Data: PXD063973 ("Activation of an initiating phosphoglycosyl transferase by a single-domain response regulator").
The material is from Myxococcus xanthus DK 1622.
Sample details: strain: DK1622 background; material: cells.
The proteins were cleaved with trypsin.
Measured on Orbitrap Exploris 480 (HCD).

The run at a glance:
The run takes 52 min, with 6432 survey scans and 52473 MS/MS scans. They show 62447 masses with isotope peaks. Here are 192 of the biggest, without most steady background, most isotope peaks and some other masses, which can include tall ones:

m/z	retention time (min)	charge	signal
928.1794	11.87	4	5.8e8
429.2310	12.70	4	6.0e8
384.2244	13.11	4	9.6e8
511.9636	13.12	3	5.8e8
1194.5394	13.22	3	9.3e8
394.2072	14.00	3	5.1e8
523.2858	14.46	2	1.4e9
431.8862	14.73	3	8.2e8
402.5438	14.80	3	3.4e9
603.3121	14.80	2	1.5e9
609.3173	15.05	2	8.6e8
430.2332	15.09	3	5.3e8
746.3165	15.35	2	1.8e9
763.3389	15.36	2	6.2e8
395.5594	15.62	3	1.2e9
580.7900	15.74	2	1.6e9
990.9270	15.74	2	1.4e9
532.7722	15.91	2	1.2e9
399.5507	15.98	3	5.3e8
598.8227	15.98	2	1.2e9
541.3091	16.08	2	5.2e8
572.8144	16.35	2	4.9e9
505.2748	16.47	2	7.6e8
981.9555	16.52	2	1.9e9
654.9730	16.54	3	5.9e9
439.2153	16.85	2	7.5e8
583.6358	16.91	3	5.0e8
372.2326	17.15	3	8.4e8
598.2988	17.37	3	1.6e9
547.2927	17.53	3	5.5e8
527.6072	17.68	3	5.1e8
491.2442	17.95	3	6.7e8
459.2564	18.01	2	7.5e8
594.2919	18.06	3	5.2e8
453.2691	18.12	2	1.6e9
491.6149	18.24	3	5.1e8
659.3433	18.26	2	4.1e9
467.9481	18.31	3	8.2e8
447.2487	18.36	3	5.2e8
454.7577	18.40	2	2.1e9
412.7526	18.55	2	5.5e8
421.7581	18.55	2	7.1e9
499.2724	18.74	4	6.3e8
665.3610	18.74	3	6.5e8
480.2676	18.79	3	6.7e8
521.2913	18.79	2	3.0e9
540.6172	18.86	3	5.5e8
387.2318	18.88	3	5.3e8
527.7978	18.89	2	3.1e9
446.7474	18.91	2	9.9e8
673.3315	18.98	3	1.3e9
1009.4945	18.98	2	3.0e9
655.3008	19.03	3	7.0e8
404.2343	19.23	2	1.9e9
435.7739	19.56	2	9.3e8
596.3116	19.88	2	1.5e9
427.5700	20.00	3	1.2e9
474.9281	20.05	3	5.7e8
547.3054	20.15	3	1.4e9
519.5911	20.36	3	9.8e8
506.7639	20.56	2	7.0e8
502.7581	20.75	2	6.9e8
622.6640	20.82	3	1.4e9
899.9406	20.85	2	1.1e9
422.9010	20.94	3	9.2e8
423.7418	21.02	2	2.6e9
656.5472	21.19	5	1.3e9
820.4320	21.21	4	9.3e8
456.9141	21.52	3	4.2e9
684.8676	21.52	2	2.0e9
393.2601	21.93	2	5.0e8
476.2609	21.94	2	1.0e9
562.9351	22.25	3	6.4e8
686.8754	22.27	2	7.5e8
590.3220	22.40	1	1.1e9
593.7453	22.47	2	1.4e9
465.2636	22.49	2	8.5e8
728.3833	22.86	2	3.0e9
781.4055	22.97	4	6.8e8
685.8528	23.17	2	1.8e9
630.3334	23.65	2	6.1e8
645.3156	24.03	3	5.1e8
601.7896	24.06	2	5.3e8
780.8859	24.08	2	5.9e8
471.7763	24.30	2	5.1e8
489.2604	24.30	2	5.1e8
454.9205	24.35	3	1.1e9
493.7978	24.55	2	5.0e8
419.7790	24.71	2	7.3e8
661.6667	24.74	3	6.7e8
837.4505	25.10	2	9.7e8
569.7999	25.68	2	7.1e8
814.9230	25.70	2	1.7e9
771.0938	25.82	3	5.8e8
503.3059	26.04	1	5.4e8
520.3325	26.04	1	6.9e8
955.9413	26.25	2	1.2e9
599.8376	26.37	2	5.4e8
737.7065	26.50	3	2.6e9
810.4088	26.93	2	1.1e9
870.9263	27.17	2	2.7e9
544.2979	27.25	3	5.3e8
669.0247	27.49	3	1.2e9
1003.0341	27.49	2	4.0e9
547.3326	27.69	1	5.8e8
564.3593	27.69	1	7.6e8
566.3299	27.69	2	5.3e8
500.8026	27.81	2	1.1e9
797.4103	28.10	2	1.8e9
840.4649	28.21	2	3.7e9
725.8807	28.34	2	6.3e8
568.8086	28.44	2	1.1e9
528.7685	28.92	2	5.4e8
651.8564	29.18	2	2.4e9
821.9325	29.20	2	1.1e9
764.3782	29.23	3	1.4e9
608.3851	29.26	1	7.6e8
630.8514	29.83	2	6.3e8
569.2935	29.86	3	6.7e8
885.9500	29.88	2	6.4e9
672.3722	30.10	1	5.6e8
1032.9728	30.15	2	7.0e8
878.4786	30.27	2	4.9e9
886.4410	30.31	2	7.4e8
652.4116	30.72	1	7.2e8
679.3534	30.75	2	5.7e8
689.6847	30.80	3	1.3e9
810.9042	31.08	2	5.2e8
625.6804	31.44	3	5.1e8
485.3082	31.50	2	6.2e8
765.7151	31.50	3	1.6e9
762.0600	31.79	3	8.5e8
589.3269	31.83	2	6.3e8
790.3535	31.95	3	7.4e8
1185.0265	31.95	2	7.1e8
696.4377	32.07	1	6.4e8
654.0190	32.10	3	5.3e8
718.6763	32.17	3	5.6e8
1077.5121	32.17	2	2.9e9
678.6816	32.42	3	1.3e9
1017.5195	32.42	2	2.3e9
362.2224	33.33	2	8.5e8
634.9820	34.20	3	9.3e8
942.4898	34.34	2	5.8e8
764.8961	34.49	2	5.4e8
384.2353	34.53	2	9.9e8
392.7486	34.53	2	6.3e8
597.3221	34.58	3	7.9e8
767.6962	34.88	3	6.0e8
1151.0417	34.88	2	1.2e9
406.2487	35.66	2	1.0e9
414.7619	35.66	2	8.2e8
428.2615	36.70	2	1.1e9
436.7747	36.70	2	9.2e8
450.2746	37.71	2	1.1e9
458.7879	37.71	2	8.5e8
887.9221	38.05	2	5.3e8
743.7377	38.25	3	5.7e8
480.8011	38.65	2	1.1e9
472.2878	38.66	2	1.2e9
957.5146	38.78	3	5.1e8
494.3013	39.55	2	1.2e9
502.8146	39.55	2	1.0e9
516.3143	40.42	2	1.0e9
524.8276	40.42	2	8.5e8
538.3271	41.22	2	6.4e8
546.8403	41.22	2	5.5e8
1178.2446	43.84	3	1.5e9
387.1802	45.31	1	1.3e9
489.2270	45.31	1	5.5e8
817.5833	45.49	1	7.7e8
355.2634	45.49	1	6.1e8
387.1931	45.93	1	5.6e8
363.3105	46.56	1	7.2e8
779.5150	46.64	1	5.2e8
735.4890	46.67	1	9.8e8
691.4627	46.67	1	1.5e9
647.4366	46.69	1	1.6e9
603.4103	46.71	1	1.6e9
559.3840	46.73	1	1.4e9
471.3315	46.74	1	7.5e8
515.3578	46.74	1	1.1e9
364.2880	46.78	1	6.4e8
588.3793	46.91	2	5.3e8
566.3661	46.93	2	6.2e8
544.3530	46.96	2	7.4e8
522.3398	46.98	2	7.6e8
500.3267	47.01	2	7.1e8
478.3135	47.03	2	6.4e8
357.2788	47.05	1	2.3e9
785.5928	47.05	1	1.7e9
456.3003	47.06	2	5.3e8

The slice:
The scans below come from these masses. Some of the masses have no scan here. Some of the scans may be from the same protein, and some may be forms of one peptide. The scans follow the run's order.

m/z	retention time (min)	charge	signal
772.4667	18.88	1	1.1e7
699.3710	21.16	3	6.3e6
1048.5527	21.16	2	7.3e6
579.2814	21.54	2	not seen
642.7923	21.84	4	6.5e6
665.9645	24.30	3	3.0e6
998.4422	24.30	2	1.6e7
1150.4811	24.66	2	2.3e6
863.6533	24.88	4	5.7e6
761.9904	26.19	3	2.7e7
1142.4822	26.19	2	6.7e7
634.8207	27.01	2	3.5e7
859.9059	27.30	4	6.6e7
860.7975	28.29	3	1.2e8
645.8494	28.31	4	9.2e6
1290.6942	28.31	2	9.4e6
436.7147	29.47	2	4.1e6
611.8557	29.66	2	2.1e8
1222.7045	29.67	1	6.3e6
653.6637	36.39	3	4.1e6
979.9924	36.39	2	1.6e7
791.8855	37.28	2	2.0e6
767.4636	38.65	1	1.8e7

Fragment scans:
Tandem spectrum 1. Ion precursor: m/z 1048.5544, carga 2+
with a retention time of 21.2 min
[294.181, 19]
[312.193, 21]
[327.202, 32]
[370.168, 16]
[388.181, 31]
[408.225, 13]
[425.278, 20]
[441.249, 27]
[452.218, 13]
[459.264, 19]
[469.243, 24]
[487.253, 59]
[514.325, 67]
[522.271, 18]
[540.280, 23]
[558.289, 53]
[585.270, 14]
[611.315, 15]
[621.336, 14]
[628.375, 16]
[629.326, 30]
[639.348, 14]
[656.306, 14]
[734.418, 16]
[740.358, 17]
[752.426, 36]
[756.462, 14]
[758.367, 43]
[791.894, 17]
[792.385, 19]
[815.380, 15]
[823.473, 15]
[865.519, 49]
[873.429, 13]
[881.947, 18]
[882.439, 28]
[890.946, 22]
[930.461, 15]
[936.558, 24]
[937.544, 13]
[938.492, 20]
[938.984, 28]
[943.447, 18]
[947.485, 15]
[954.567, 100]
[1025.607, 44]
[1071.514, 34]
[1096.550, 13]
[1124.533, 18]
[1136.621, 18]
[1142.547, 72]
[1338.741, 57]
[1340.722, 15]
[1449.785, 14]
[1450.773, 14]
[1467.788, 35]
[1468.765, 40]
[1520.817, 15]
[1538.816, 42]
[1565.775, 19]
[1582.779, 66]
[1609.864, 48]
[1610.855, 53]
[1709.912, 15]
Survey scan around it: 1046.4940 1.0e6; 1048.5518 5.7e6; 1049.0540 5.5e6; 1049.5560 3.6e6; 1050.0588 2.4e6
Peptide: ASTQVAAEGQQAPTKNPTLLA
Confidence: almost certain
Protein: Phosphoenolpyruvate carboxykinase [GTP] (pckG, Q1DCV2)
Labelled peaks: y5 = 514.325, y6 = 628.375, y7 = 756.462, y9 = 954.567, y10 = 1025.607, y13 = 1338.741, y14 = 1467.788, y15 = 1538.816, y16 = 1609.864, b4 = 388.181, b5 = 487.253, b6 = 558.289, b7 = 629.326, b8 = 758.367, b9 = 815.380, b10 = 943.447, b11 = 1071.514, b12 = 1142.547, b15 = 1468.765, b16 = 1582.779, b16^2 = 791.894, b18^2 = 890.946, b19^2 = 947.485, y9-18 = 936.558, y9-17 = 937.544, y11-17 = 1136.621, y14-18 = 1449.785, y14-17 = 1450.773, y15-18 = 1520.817, b4-18 = 370.168, b5-18 = 469.243, b6-18 = 540.280, b7-18 = 611.315, b8-18 = 740.358, b12-18 = 1124.533, b16-17 = 1565.775, b18-18^2 = 881.947, b18-17^2 = 882.439, b19-18^2 = 938.492, b19-17^2 = 938.984, internal PTL-18 = 294.181, internal PTL = 312.193, internal PTK = 327.202, internal PTLL = 425.278, internal PTKN = 441.249, internal PTKNPT = 639.348, y16 M+1 = 1610.855

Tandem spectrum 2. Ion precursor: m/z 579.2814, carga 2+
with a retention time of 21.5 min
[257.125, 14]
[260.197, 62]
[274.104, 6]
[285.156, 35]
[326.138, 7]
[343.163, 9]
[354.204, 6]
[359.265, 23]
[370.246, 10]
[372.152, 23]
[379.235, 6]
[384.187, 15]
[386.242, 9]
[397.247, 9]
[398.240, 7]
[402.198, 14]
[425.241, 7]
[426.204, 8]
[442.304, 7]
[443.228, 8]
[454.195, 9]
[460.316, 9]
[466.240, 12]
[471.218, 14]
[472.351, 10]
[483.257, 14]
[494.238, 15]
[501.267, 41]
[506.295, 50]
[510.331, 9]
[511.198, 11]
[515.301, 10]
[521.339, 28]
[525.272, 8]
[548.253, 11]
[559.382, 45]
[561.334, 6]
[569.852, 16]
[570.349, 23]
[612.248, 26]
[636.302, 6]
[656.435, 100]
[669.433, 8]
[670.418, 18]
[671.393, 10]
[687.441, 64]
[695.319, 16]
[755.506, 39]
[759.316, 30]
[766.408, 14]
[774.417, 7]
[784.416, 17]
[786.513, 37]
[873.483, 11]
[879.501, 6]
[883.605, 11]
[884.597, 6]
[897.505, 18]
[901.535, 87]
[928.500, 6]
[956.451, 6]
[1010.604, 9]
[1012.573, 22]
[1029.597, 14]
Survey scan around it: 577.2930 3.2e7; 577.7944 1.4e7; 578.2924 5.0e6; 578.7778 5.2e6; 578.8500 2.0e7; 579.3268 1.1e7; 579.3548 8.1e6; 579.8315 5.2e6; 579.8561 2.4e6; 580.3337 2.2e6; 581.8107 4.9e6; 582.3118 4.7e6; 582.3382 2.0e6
Peptide: LGNLFTGC(cam)M(ox)K at M+1
Confidence: more likely than not
Protein: Phosphoenolpyruvate carboxykinase [GTP] (pckG, Q1DCV2), if the peptide is right
Labelled peaks: y4 = 511.198, y5 = 612.248, y6 = 759.316, b3 = 285.156, b4 = 398.240, y5-64 = 548.253, y6-64 = 695.319, a4 = 370.246

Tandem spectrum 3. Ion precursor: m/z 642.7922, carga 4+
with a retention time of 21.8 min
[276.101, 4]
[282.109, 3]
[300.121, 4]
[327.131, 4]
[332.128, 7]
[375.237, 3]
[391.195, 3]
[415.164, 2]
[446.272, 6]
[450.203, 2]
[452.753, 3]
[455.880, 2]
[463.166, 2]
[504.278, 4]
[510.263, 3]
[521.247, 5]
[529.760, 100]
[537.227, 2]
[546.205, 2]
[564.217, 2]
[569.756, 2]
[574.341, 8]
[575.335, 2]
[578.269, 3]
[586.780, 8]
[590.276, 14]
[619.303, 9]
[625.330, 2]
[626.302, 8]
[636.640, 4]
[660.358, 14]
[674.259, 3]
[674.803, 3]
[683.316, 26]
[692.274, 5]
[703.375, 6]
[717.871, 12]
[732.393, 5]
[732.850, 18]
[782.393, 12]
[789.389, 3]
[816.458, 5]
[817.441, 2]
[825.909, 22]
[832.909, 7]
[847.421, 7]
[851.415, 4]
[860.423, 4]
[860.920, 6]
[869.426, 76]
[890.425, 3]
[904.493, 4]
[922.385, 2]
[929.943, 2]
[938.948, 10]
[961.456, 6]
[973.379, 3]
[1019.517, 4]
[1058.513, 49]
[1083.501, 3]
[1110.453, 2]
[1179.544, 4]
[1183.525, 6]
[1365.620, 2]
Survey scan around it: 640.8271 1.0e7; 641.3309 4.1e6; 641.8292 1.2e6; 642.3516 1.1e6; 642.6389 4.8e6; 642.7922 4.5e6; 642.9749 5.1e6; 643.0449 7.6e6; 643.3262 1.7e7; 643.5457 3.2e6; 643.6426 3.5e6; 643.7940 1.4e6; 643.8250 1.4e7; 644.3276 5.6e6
Peptide: MAEMTQPDSIVWC(cam)DGSEAEKKR
Confidence: almost certain
Protein: Phosphoenolpyruvate carboxykinase [GTP] (pckG, Q1DCV2)
Labelled peaks: y8 = 904.493, y8^2 = 452.753, y9 = 1019.517, y9^2 = 510.263, y10 = 1179.544, y10^2 = 590.276, y11 = 1365.620, y11^2 = 683.316, y11^3 = 455.880, y12^2 = 732.850, y13^2 = 789.389, y14^2 = 832.909, y15^2 = 890.425, y16^2 = 938.948, y16^3 = 626.302, b3 = 332.128, b4 = 463.166, b5 = 564.217, b6 = 692.274, y11-17^2 = 674.803, y16-18^2 = 929.943, b5-18 = 546.205, b6-18 = 674.259, b9-18 = 973.379, internal PDS-18 = 282.109, internal PDS = 300.121
Probable co-eluting peptide: GMSSEDARFELEQATVR (3+), giving b3 = 276.101, y3 = 375.237, y4 = 446.272, y6 = 703.375, y7 = 816.458, b10 = 1110.453

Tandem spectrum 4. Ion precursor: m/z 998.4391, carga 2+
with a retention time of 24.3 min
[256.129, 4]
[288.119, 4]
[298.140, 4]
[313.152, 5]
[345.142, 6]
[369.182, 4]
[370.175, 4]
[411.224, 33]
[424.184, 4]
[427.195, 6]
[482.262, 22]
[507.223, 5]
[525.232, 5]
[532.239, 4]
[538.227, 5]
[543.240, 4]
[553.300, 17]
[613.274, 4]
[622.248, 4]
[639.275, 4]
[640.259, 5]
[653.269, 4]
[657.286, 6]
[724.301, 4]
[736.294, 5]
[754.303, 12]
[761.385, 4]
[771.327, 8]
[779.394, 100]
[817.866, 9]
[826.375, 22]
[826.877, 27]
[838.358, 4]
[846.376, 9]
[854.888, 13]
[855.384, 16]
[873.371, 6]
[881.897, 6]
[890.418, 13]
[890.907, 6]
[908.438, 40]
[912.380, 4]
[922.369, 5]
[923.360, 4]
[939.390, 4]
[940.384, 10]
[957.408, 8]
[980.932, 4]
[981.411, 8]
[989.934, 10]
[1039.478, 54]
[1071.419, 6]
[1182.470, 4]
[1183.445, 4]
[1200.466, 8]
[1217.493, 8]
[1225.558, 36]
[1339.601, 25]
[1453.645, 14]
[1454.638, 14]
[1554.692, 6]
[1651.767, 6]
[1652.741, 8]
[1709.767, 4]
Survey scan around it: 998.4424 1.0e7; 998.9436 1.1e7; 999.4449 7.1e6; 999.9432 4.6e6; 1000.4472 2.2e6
Peptide: TDAGPTNNWMEPEAAYTK
Confidence: almost certain
Protein: Phosphoenolpyruvate carboxykinase [GTP] (pckG, Q1DCV2)
Labelled peaks: y3 = 411.224, y4 = 482.262, y5 = 553.300, y7 = 779.394, y8 = 908.438, y9 = 1039.478, y10 = 1225.558, y11 = 1339.601, y12 = 1453.645, y13 = 1554.692, y14^2 = 826.375, y15^2 = 854.888, b3 = 288.119, b4 = 345.142, b6 = 543.240, b7 = 657.286, b8 = 771.327, b9 = 957.408, b11 = 1217.493, y7-18 = 761.385, y14-17^2 = 817.866, y15-17^2 = 846.376, y16-17^2 = 881.897, b5-18 = 424.184, b6-18 = 525.232, b7-18 = 639.275, b7-17 = 640.259, b8-17 = 754.303, b9-18 = 939.390, b9-17 = 940.384, b10-17 = 1071.419, b11-17 = 1200.466, parent-17^2 = 989.934, internal GPT = 256.129, internal PEA = 298.140, internal PTN = 313.152, internal GPTN = 370.175, internal PTNN = 427.195, internal PEAAY = 532.239, internal PTNNW = 613.274, y14^2 M+1 = 826.877, y15^2 M+1 = 855.384, y12 M+1 = 1454.638

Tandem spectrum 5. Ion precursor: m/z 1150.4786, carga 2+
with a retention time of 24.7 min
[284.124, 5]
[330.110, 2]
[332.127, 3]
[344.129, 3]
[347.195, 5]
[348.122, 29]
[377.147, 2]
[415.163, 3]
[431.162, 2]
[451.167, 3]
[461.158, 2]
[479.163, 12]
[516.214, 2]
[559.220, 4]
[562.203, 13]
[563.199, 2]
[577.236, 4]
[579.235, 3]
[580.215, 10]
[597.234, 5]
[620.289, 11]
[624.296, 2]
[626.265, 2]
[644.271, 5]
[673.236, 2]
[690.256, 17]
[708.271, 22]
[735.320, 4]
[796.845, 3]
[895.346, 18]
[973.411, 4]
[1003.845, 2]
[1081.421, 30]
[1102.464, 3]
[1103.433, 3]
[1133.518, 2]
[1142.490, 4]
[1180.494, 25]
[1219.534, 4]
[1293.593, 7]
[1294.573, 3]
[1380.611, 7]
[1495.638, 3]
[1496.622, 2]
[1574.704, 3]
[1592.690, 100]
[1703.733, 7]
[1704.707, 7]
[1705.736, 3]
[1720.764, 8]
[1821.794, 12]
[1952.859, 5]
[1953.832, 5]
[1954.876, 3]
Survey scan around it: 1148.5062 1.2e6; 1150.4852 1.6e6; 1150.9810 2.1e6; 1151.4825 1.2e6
Peptide: M(ox)AEMTQPDSIVWC(cam)DGSEAEK
Confidence: highly likely
Protein: Phosphoenolpyruvate carboxykinase [GTP] (pckG, Q1DCV2)
Labelled peaks: y3 = 347.195, y6 = 620.289, y7 = 735.320, y8 = 895.346, y9 = 1081.421, y10 = 1180.494, y11 = 1293.593, y12 = 1380.611, y13 = 1495.638, y14 = 1592.690, y14^2 = 796.845, y15 = 1720.764, y16 = 1821.794, y17 = 1952.859, b3 = 348.122, b4 = 479.163, b5 = 580.215, b6 = 708.271, b11 = 1219.534, y15-17 = 1703.733, b3-64 = 284.124, b3-18 = 330.110, b4-64 = 415.163, b4-18 = 461.158, b5-64 = 516.214, b5-18 = 562.203, b6-64 = 644.271, b6-18 = 690.256, b10-18 = 1102.464, b10-17 = 1103.433, a4 = 451.167, internal AEM = 332.127

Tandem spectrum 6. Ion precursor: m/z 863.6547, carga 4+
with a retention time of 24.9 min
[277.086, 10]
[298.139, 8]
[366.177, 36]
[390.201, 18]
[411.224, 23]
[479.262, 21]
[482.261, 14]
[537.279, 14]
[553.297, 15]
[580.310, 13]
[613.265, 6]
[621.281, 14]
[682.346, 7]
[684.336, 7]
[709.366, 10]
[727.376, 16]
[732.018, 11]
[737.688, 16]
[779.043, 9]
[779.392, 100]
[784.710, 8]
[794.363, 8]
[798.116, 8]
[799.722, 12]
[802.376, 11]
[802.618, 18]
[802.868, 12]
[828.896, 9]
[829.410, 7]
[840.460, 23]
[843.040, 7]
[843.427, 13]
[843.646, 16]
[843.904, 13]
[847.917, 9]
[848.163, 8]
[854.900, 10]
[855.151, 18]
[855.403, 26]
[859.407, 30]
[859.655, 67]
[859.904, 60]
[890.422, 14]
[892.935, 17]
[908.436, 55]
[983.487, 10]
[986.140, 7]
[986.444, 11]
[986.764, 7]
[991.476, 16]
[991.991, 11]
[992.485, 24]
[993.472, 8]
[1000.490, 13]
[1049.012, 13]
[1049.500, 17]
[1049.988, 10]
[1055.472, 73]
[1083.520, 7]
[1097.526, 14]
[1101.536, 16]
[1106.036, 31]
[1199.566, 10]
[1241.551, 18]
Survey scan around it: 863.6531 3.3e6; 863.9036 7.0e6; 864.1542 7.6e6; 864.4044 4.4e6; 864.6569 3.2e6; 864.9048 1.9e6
Against scan 4, this peptide measures about 1455.73 Da heavier. Shared peaks include that scan's y3, y4, y5, y7 and y8.
Peptide: VEHLTFIC(cam)TPNKTDAGPTNNWM(ox)EPEAAYTK
Confidence: almost certain
Protein: Phosphoenolpyruvate carboxykinase [GTP] (pckG, Q1DCV2)
Labelled peaks: y3 = 411.224, y4 = 482.261, y5 = 553.297, y6 = 682.346, y7 = 779.392, y7^2 = 390.201, y8 = 908.436, y9 = 1055.472, y10 = 1241.551, y10^2 = 621.281, b3 = 366.177, b4 = 479.262, b5 = 580.310, b6 = 727.376, b7 = 840.460, b8 = 1000.490, b9 = 1101.536, b16^2 = 892.935, b18^2 = 991.991, b19^2 = 1049.012, b20^2 = 1106.036, b20^3 = 737.688, b21^3 = 799.722, y8-18 = 890.422, y9-64 = 991.476, b6-18 = 709.366, b9-18 = 1083.520, b20-17^2 = 1097.526, parent-17^4 = 859.407, internal M(ox)E = 277.086, internal PEA = 298.139, parent-17^4 M+1 = 859.655, parent-17^4 M+2 = 859.904, b18^2 M+1 = 992.485

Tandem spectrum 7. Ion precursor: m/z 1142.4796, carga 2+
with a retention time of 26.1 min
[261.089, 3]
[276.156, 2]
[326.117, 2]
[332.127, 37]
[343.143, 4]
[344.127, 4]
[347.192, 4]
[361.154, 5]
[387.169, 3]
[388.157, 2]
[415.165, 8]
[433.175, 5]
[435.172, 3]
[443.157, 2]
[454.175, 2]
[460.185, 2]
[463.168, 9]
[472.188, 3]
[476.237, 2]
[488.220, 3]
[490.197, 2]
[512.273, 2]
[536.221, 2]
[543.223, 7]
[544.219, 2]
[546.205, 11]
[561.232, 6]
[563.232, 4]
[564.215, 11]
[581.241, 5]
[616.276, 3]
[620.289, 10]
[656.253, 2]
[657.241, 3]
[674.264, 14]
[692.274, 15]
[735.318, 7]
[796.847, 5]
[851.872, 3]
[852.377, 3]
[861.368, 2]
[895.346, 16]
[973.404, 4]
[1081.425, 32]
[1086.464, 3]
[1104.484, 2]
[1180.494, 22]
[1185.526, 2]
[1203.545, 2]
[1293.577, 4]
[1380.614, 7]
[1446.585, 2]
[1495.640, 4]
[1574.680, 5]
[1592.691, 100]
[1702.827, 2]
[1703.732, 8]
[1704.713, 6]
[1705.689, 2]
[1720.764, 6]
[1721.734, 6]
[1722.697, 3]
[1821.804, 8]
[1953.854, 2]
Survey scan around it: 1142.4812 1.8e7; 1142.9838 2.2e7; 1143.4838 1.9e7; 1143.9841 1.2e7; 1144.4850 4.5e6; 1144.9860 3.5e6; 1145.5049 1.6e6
Compared with scan 5, the neutral mass is about 16.00 Da lighter. Recurring here: scan 5's y10, y11, y12, y13, y14, y14^2, y15 and y16. Shifted by that mass: that scan's b3 to 332.127, b4 to 463.168, b5 to 564.215, b6 to 692.274, b11 to 1203.545.
Peptide: MAEMTQPDSIVWC(cam)DGSEAEK
Confidence: almost certain
Protein: Phosphoenolpyruvate carboxykinase [GTP] (pckG, Q1DCV2)
Labelled peaks: y2 = 276.156, y3 = 347.192, y4 = 476.237, y6 = 620.289, y7 = 735.318, y8 = 895.346, y9 = 1081.425, y10 = 1180.494, y11 = 1293.577, y12 = 1380.614, y13 = 1495.640, y14 = 1592.691, y14^2 = 796.847, y15 = 1720.764, y16 = 1821.804, b3 = 332.127, b4 = 463.168, b5 = 564.215, b6 = 692.274, b11 = 1203.545, y14-18 = 1574.680, y15-17 = 1703.732, y15-18^2 = 851.872, b5-18 = 546.205, b6-18 = 674.264, b10-18 = 1086.464, b11-18 = 1185.526, a4 = 435.172, a5 = 536.221, internal EM = 261.089, internal MTQ-18 = 343.143, internal MTQ = 361.154, internal AEMT = 433.175, internal EMTQ = 490.197, internal PDSIV = 512.273, y15-18^2 M+1 = 852.377

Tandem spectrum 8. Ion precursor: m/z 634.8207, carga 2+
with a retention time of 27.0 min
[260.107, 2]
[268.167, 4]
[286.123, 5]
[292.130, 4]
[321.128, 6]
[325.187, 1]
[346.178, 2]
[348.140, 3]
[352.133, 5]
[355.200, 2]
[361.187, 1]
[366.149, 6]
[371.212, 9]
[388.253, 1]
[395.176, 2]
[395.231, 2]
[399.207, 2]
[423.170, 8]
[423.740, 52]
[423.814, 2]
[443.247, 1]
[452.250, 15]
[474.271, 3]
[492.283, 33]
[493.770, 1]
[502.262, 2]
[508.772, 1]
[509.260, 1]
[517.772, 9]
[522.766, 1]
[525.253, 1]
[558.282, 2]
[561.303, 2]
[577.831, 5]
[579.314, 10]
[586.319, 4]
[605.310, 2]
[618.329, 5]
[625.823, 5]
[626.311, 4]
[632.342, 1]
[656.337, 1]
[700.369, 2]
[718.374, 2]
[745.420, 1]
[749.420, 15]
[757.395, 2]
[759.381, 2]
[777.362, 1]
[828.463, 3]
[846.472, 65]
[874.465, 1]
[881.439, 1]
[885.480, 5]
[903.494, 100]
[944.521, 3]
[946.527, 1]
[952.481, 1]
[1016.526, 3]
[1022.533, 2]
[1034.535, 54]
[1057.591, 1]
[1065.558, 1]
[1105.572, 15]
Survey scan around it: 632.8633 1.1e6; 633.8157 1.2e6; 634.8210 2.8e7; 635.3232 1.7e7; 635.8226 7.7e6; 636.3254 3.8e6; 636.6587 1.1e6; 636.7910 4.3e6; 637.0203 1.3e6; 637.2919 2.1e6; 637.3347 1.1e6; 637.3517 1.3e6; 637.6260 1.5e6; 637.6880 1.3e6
Peptide: YAMGPIGSPFTK
Confidence: almost certain
Protein: Phosphoenolpyruvate carboxykinase [GTP] (pckG, Q1DCV2)
Labelled peaks: y3 = 395.231, y4 = 492.283, y5 = 579.314, y7 = 749.420, y8 = 846.472, y8^2 = 423.740, y9 = 903.494, y9^2 = 452.250, y10 = 1034.535, y10^2 = 517.772, y11 = 1105.572, b3 = 366.149, b4 = 423.170, b8 = 777.362, y4-18 = 474.271, y5-18 = 561.303, y6-18 = 618.329, y8-18 = 828.463, y9-18 = 885.480, y9-18^2 = 443.247, y10-18 = 1016.526, y10-17^2 = 509.260, b3-18 = 348.140, a4 = 395.176, parent-18^2 = 625.823, parent-17^2 = 626.311, internal AMG = 260.107, internal GPI = 268.167, internal MGP = 286.123, internal GPIG = 325.187, internal PFT = 346.178, internal PIGS = 355.200, internal MGPI = 399.207

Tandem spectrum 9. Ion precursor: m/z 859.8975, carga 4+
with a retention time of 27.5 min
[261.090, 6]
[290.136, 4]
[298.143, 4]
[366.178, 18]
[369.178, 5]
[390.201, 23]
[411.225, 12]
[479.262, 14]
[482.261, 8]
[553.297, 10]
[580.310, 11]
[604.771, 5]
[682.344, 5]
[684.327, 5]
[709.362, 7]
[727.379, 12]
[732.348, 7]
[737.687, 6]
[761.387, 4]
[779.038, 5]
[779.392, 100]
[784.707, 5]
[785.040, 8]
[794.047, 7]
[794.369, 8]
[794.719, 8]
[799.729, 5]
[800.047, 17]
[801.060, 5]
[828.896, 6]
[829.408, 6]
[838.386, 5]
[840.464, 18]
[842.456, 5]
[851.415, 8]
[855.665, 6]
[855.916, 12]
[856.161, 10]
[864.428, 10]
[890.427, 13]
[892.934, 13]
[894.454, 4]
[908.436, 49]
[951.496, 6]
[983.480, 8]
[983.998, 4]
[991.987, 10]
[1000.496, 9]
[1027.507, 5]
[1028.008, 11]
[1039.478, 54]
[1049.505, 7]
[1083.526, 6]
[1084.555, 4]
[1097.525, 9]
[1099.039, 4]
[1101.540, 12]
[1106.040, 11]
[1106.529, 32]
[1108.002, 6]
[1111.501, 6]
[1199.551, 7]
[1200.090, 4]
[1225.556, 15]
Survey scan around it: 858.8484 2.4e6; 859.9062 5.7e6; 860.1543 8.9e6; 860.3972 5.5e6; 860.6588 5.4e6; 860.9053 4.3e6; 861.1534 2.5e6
Relative to scan 6, the neutral mass is about 15.03 Da lighter. Recurring here: that scan's b18^2, y3, y4, y5, y6, y7, y7^2 and y8.
Peptide: VEHLTFIC(cam)TPNKTDAGPTN(deam)NWMEPEAAYTK
Confidence: more likely than not
Other candidates: VEHLTFIC(cam)TPNKTDAGPTNN(deam)WMEPEAAYTK (less likely)
Localization is not certain.
Protein: Phosphoenolpyruvate carboxykinase [GTP] (pckG, Q1DCV2)
Labelled peaks (first sequence): y3 = 411.225, y4 = 482.261, y5 = 553.297, y6 = 682.344, y7 = 779.392, y7^2 = 390.201, y8 = 908.436, y9 = 1039.478, y10 = 1225.556, b3 = 366.178, b4 = 479.262, b5 = 580.310, b6 = 727.379, b7 = 840.464, b8 = 1000.496, b9 = 1101.540, b15^2 = 864.428, b16^2 = 892.934, b18^2 = 991.987, b19^2 = 1049.505, b20^2 = 1106.529, b21^2 = 1199.551, b21^3 = 800.047, y7-18 = 761.387, y8-18 = 890.427, y10-17^2 = 604.771, y20-17^2 = 1111.501, b6-18 = 709.362, b9-18 = 1083.526, b15-17^2 = 855.916, b18-17^2 = 983.480, b20-18^2 = 1097.525, internal ME = 261.090, internal PEA = 298.143, internal PEAA = 369.178

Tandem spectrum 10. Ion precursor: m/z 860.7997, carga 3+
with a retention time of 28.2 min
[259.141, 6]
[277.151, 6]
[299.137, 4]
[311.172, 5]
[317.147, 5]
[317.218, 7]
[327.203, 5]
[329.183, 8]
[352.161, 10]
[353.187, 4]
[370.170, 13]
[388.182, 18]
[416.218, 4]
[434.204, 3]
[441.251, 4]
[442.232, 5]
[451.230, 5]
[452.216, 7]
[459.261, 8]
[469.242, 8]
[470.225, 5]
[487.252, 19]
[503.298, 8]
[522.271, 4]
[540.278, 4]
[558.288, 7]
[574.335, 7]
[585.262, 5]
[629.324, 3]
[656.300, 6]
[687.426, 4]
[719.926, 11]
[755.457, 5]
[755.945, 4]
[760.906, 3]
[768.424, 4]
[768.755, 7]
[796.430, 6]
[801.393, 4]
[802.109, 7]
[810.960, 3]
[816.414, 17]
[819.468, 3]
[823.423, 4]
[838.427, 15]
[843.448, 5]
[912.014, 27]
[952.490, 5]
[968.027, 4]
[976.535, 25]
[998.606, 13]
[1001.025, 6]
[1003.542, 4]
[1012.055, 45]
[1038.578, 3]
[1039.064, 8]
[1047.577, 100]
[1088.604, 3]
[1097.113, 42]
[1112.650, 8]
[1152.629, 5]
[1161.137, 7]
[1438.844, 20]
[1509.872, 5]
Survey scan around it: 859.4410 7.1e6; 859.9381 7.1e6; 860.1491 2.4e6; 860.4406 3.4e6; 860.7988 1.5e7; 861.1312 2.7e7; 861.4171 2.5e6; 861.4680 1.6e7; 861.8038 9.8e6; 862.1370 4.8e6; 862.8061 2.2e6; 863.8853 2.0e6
Relative to scan 1, the neutral mass is about 484.28 Da heavier. The peaks in common include scan 1's b4, b5, b6 and b7. Shifted by that mass: that scan's y5 to 998.606 (y9 here), y6 to 1112.650 (y10 here), y9 to 1438.844 (y13 here), y10 to 1509.872 (y14 here).
Peptide: ASTQVAAEGQQAPTKNPTLLAWVAK
Confidence: almost certain
Protein: Phosphoenolpyruvate carboxykinase [GTP] (pckG, Q1DCV2)
Labelled peaks: y3 = 317.218, y4 = 503.298, y5 = 574.335, y6 = 687.426, y9 = 998.606, y10 = 1112.650, y13 = 1438.844, y13^2 = 719.926, y14 = 1509.872, y15^2 = 819.468, y17^2 = 912.014, y18^2 = 976.535, y19^2 = 1012.055, y20^2 = 1047.577, y21^2 = 1097.113, y22^2 = 1161.137, b4 = 388.182, b5 = 487.252, b6 = 558.288, b7 = 629.324, y15-17^2 = 810.960, y18-17^2 = 968.027, y19-17^2 = 1003.542, y20-17^2 = 1039.064, y22-17^2 = 1152.629, b4-18 = 370.170, b5-18 = 469.242, b5-17 = 470.225, b6-18 = 540.278, internal STQ-18 = 299.137, internal TQV-18 = 311.172, internal STQ = 317.147, internal PTK = 327.203, internal TQV = 329.183, internal STQV = 416.218

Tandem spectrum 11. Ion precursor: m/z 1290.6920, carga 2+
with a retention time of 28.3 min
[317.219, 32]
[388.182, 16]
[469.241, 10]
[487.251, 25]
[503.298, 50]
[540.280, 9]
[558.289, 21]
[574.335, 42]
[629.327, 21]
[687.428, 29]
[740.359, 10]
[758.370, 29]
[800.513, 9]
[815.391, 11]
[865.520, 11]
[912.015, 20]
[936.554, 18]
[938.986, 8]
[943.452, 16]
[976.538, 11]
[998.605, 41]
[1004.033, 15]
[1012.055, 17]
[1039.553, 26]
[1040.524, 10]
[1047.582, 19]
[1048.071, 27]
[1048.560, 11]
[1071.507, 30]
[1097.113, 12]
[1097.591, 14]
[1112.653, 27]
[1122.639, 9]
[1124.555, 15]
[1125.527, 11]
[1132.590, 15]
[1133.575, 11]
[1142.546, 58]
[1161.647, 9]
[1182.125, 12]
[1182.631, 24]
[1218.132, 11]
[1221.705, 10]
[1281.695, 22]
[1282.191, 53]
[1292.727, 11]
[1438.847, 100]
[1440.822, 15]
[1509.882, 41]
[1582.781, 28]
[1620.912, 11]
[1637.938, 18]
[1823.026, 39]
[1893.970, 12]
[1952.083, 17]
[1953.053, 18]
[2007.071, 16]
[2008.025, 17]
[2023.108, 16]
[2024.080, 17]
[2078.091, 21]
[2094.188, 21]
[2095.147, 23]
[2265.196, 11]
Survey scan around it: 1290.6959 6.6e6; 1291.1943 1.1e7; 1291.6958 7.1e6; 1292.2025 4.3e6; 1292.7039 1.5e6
The same neutral mass as scan 10, at another charge and at about the same time. The peaks in common include scan 10's y10, y13, y14, y17^2, y18^2, y19^2, y20^2 and y21^2.
Peptide: ASTQVAAEGQQAPTKNPTLLAWVAK
Confidence: almost certain
Protein: Phosphoenolpyruvate carboxykinase [GTP] (pckG, Q1DCV2)
Labelled peaks: y3 = 317.219, y4 = 503.298, y5 = 574.335, y6 = 687.428, y7 = 800.513, y9 = 998.605, y10 = 1112.653, y13 = 1438.847, y14 = 1509.882, y15 = 1637.938, y17 = 1823.026, y17^2 = 912.015, y18 = 1952.083, y18^2 = 976.538, y19 = 2023.108, y19^2 = 1012.055, y20^2 = 1047.582, y21^2 = 1097.113, b4 = 388.182, b5 = 487.251, b6 = 558.289, b7 = 629.327, b8 = 758.370, b9 = 815.391, b10 = 943.452, b11 = 1071.507, b12 = 1142.546, b16 = 1582.781, b19 = 1893.970, b20 = 2007.071, b20^2 = 1004.033, b21 = 2078.091, b21^2 = 1039.553, b22^2 = 1132.590, b23^2 = 1182.125, y15-17 = 1620.912, b5-18 = 469.241, b6-18 = 540.280, b8-18 = 740.359, b12-17 = 1125.527, b19-17^2 = 938.986, parent-18^2 = 1281.695, parent-17^2 = 1282.191, b23^2 M+1 = 1182.631

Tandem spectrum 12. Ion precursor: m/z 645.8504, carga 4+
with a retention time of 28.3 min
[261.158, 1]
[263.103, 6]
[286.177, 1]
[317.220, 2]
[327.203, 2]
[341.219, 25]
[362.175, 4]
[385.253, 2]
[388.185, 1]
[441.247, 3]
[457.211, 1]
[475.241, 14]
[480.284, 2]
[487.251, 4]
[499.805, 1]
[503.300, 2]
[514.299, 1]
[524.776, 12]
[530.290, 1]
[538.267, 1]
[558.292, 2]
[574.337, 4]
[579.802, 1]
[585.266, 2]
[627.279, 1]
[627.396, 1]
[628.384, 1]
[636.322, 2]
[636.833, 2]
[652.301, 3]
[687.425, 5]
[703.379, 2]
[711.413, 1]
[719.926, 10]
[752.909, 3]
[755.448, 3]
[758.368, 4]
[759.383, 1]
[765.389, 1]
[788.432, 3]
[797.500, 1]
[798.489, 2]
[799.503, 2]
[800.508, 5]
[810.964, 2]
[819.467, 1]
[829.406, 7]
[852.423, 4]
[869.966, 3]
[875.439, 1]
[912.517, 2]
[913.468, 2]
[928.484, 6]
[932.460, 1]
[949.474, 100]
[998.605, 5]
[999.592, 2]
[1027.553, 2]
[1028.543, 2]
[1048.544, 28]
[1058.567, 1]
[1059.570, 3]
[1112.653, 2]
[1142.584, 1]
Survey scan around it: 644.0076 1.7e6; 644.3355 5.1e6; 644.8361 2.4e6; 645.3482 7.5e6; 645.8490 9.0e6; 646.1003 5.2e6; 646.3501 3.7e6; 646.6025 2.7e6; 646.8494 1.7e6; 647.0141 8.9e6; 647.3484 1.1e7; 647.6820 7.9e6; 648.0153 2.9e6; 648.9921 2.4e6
Same neutral mass as scan 11, at another charge and at about the same time. Shared peaks include scan 11's b8, y3, y4, y5, y6, y7, y9 and y10.
Peptide: ASTQVAAEGQQAPTKNPTLLAWVAK
Confidence: almost certain
Protein: Phosphoenolpyruvate carboxykinase [GTP] (pckG, Q1DCV2)
Labelled peaks: y3 = 317.220, y4 = 503.300, y5 = 574.337, y6 = 687.425, y7 = 800.508, y9 = 998.605, y9^2 = 499.805, y10 = 1112.653, y13^2 = 719.926, y13^3 = 480.284, y14^2 = 755.448, y15^2 = 819.467, b4 = 388.185, b5 = 487.251, b6 = 558.292, b8 = 758.368, y13-17^2 = 711.413, y15-17^2 = 810.964

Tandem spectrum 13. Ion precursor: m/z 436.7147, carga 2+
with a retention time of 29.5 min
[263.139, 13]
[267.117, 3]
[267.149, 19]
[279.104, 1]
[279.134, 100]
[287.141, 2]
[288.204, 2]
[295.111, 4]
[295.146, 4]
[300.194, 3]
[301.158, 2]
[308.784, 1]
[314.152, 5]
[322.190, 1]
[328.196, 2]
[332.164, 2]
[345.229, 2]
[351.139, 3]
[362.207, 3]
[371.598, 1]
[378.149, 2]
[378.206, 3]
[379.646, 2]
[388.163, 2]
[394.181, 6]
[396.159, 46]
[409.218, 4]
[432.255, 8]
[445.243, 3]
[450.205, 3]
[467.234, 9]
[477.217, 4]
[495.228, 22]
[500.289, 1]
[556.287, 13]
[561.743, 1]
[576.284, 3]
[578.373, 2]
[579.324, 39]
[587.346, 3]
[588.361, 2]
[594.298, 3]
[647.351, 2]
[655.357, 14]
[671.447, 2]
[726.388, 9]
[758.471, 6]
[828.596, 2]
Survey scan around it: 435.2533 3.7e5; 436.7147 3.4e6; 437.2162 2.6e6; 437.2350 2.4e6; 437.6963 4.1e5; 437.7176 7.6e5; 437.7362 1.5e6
Peptide: TMYVVPY
Confidence: about even
Protein: Phosphoenolpyruvate carboxykinase [GTP] (pckG, Q1DCV2), if the peptide is right
Labelled peaks: y2 = 279.134, y3 = 378.206, b3 = 396.159, b4 = 495.228, b5 = 594.298, b3-18 = 378.149, b4-18 = 477.217, b5-18 = 576.284, a4 = 467.234, internal YV = 263.139, internal MY-28 = 267.117, internal MY = 295.111, internal YVV = 362.207, internal MYV = 394.181

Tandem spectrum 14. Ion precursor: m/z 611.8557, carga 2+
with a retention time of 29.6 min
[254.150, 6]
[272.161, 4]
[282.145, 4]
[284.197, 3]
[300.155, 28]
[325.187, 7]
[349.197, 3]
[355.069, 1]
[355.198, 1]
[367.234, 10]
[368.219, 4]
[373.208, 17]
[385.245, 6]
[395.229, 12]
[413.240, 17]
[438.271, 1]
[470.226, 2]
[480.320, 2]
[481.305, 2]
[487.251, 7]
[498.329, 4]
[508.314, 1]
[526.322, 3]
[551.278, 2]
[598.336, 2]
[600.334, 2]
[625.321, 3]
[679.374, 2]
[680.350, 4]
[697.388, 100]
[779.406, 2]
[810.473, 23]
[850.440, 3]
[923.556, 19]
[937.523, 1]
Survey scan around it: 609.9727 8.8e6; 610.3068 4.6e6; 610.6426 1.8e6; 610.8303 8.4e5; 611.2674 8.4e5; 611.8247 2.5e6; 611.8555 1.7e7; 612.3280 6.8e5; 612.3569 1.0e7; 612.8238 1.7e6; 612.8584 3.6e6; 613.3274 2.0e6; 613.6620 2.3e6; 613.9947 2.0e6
Peptide: EGILIPLNPEK
Confidence: almost certain
Protein: Phosphoenolpyruvate carboxykinase [GTP] (pckG, Q1DCV2)
Labelled peaks: y3 = 373.208, y4 = 487.251, y5 = 600.334, y6 = 697.388, y6^2 = 349.197, y7 = 810.473, y8 = 923.556, b3 = 300.155, b4 = 413.240, b5 = 526.322, y3-18 = 355.198, y4-17 = 470.226, y6-18 = 679.374, b3-18 = 282.145, b4-18 = 395.229, b5-18 = 508.314, a3 = 272.161, a4 = 385.245, a5 = 498.329, internal GIL = 284.197, internal PLN = 325.187, internal IPLN = 438.271, internal PLNPE = 551.278

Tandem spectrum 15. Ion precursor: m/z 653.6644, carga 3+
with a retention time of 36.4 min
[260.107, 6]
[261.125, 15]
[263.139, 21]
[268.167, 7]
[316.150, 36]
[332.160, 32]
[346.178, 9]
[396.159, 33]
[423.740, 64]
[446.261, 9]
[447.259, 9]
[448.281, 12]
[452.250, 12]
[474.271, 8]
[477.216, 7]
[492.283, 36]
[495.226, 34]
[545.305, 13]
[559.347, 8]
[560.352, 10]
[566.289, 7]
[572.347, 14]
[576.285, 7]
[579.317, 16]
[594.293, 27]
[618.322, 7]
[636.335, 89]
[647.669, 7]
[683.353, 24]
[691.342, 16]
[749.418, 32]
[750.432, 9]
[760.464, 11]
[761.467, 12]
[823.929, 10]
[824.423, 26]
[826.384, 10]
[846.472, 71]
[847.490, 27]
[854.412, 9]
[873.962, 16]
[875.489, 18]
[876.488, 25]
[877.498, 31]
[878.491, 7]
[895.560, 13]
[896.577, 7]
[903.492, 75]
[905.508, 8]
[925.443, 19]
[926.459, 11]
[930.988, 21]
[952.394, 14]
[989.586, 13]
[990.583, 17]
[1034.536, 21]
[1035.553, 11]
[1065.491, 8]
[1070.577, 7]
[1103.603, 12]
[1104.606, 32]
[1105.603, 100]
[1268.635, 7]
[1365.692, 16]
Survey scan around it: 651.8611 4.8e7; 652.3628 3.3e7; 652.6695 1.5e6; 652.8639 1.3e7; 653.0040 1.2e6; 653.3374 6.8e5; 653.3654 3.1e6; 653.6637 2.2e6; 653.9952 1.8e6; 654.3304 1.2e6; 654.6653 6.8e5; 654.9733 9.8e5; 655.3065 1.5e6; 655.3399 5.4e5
Compared with scan 8, the neutral mass is about 690.34 Da heavier. Shared peaks include that scan's y4, y5, y7, y8, y8^2, y9, y9^2 and y10.
Peptide: TMYVVPYAMGPIGSPFTK
Confidence: almost certain
Protein: Phosphoenolpyruvate carboxykinase [GTP] (pckG, Q1DCV2)
Labelled peaks: y4 = 492.283, y5 = 579.317, y6 = 636.335, y7 = 749.418, y8 = 846.472, y8^2 = 423.740, y9 = 903.492, y9^2 = 452.250, y10 = 1034.536, y12 = 1268.635, y13 = 1365.692, y13^2 = 683.353, b3 = 396.159, b4 = 495.226, b5 = 594.293, b6 = 691.342, b7 = 854.412, b8 = 925.443, y4-18 = 474.271, y6-18 = 618.322, b4-18 = 477.216, b5-18 = 576.285, parent-18^3 = 647.669, internal AMG = 260.107, internal PY = 261.125, internal YV = 263.139, internal GPI = 268.167, internal PYA = 332.160, internal PFT = 346.178

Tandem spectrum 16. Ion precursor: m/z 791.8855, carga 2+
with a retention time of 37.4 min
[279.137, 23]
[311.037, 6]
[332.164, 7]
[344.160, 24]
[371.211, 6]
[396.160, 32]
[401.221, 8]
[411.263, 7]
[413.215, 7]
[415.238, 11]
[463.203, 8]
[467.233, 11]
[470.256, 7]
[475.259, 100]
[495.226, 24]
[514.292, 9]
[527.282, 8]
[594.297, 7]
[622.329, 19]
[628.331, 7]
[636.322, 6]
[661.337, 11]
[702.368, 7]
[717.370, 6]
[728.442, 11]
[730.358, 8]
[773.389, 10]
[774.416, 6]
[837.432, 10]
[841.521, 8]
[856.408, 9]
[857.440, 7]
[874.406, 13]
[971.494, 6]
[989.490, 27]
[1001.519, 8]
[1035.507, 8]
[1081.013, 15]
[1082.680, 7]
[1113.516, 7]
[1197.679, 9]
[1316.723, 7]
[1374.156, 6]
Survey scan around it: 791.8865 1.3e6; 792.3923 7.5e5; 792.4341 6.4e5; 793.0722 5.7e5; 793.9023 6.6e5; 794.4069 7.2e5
Compared with scan 15, this peptide measures about 376.21 Da lighter. Recurring here: that scan's b3, b4 and b5. Moved by the same mass: that scan's y8 to 470.256 (y5 here), y9 to 527.282 (y6 here), y13 to 989.490 (y10 here).
Peptide: TMYVVPYAMGPIGSP
Confidence: highly likely
Protein: Phosphoenolpyruvate carboxykinase [GTP] (pckG, Q1DCV2)
Labelled peaks: y5 = 470.256, y6 = 527.282, y10 = 989.490, b3 = 396.160, b4 = 495.226, b5 = 594.297, b10 = 1113.516, y9-18 = 874.406, a4 = 467.233, internal PYAM = 463.203

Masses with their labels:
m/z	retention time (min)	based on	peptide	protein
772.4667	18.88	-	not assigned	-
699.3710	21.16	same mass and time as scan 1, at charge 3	ASTQVAAEGQQAPTKNPTLLA	pckG
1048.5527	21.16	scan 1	ASTQVAAEGQQAPTKNPTLLA	pckG
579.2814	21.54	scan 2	LGNLFTGC(cam)M(ox)K at M+1 (uncertain)	pckG, if the peptide is right
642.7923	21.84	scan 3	MAEMTQPDSIVWC(cam)DGSEAEKKR	pckG
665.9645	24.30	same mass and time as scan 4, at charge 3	TDAGPTNNWMEPEAAYTK	pckG
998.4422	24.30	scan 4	TDAGPTNNWMEPEAAYTK	pckG
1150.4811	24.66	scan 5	M(ox)AEMTQPDSIVWC(cam)DGSEAEK	pckG
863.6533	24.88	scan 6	VEHLTFIC(cam)TPNKTDAGPTNNWM(ox)EPEAAYTK	pckG
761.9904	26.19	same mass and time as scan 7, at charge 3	MAEMTQPDSIVWC(cam)DGSEAEK	pckG
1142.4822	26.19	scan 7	MAEMTQPDSIVWC(cam)DGSEAEK	pckG
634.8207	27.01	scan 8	YAMGPIGSPFTK	pckG
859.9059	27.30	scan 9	VEHLTFIC(cam)TPNKTDAGPTN(deam)NWMEPEAAYTK (site uncertain)	pckG
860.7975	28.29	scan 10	ASTQVAAEGQQAPTKNPTLLAWVAK	pckG
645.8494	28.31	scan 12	ASTQVAAEGQQAPTKNPTLLAWVAK	pckG
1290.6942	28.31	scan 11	ASTQVAAEGQQAPTKNPTLLAWVAK	pckG
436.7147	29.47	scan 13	TMYVVPY (uncertain)	pckG, if the peptide is right
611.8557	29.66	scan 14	EGILIPLNPEK	pckG
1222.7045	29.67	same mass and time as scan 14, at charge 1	EGILIPLNPEK	pckG
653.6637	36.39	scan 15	TMYVVPYAMGPIGSPFTK	pckG
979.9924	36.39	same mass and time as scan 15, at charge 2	TMYVVPYAMGPIGSPFTK	pckG
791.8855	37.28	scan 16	TMYVVPYAMGPIGSP	pckG
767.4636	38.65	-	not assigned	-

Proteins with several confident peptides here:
- Scans 1, 3, 4, 5, 6, 7, 8, 9, 10, 11, 12, 14, 15 and 16: 10 peptides of Phosphoenolpyruvate carboxykinase [GTP] (pckG, Q1DCV2). These scans cover residues 2-48, 56-66, 83-112 and 125-142 of its 597 residues. Scans 2 and 13 may belong here too.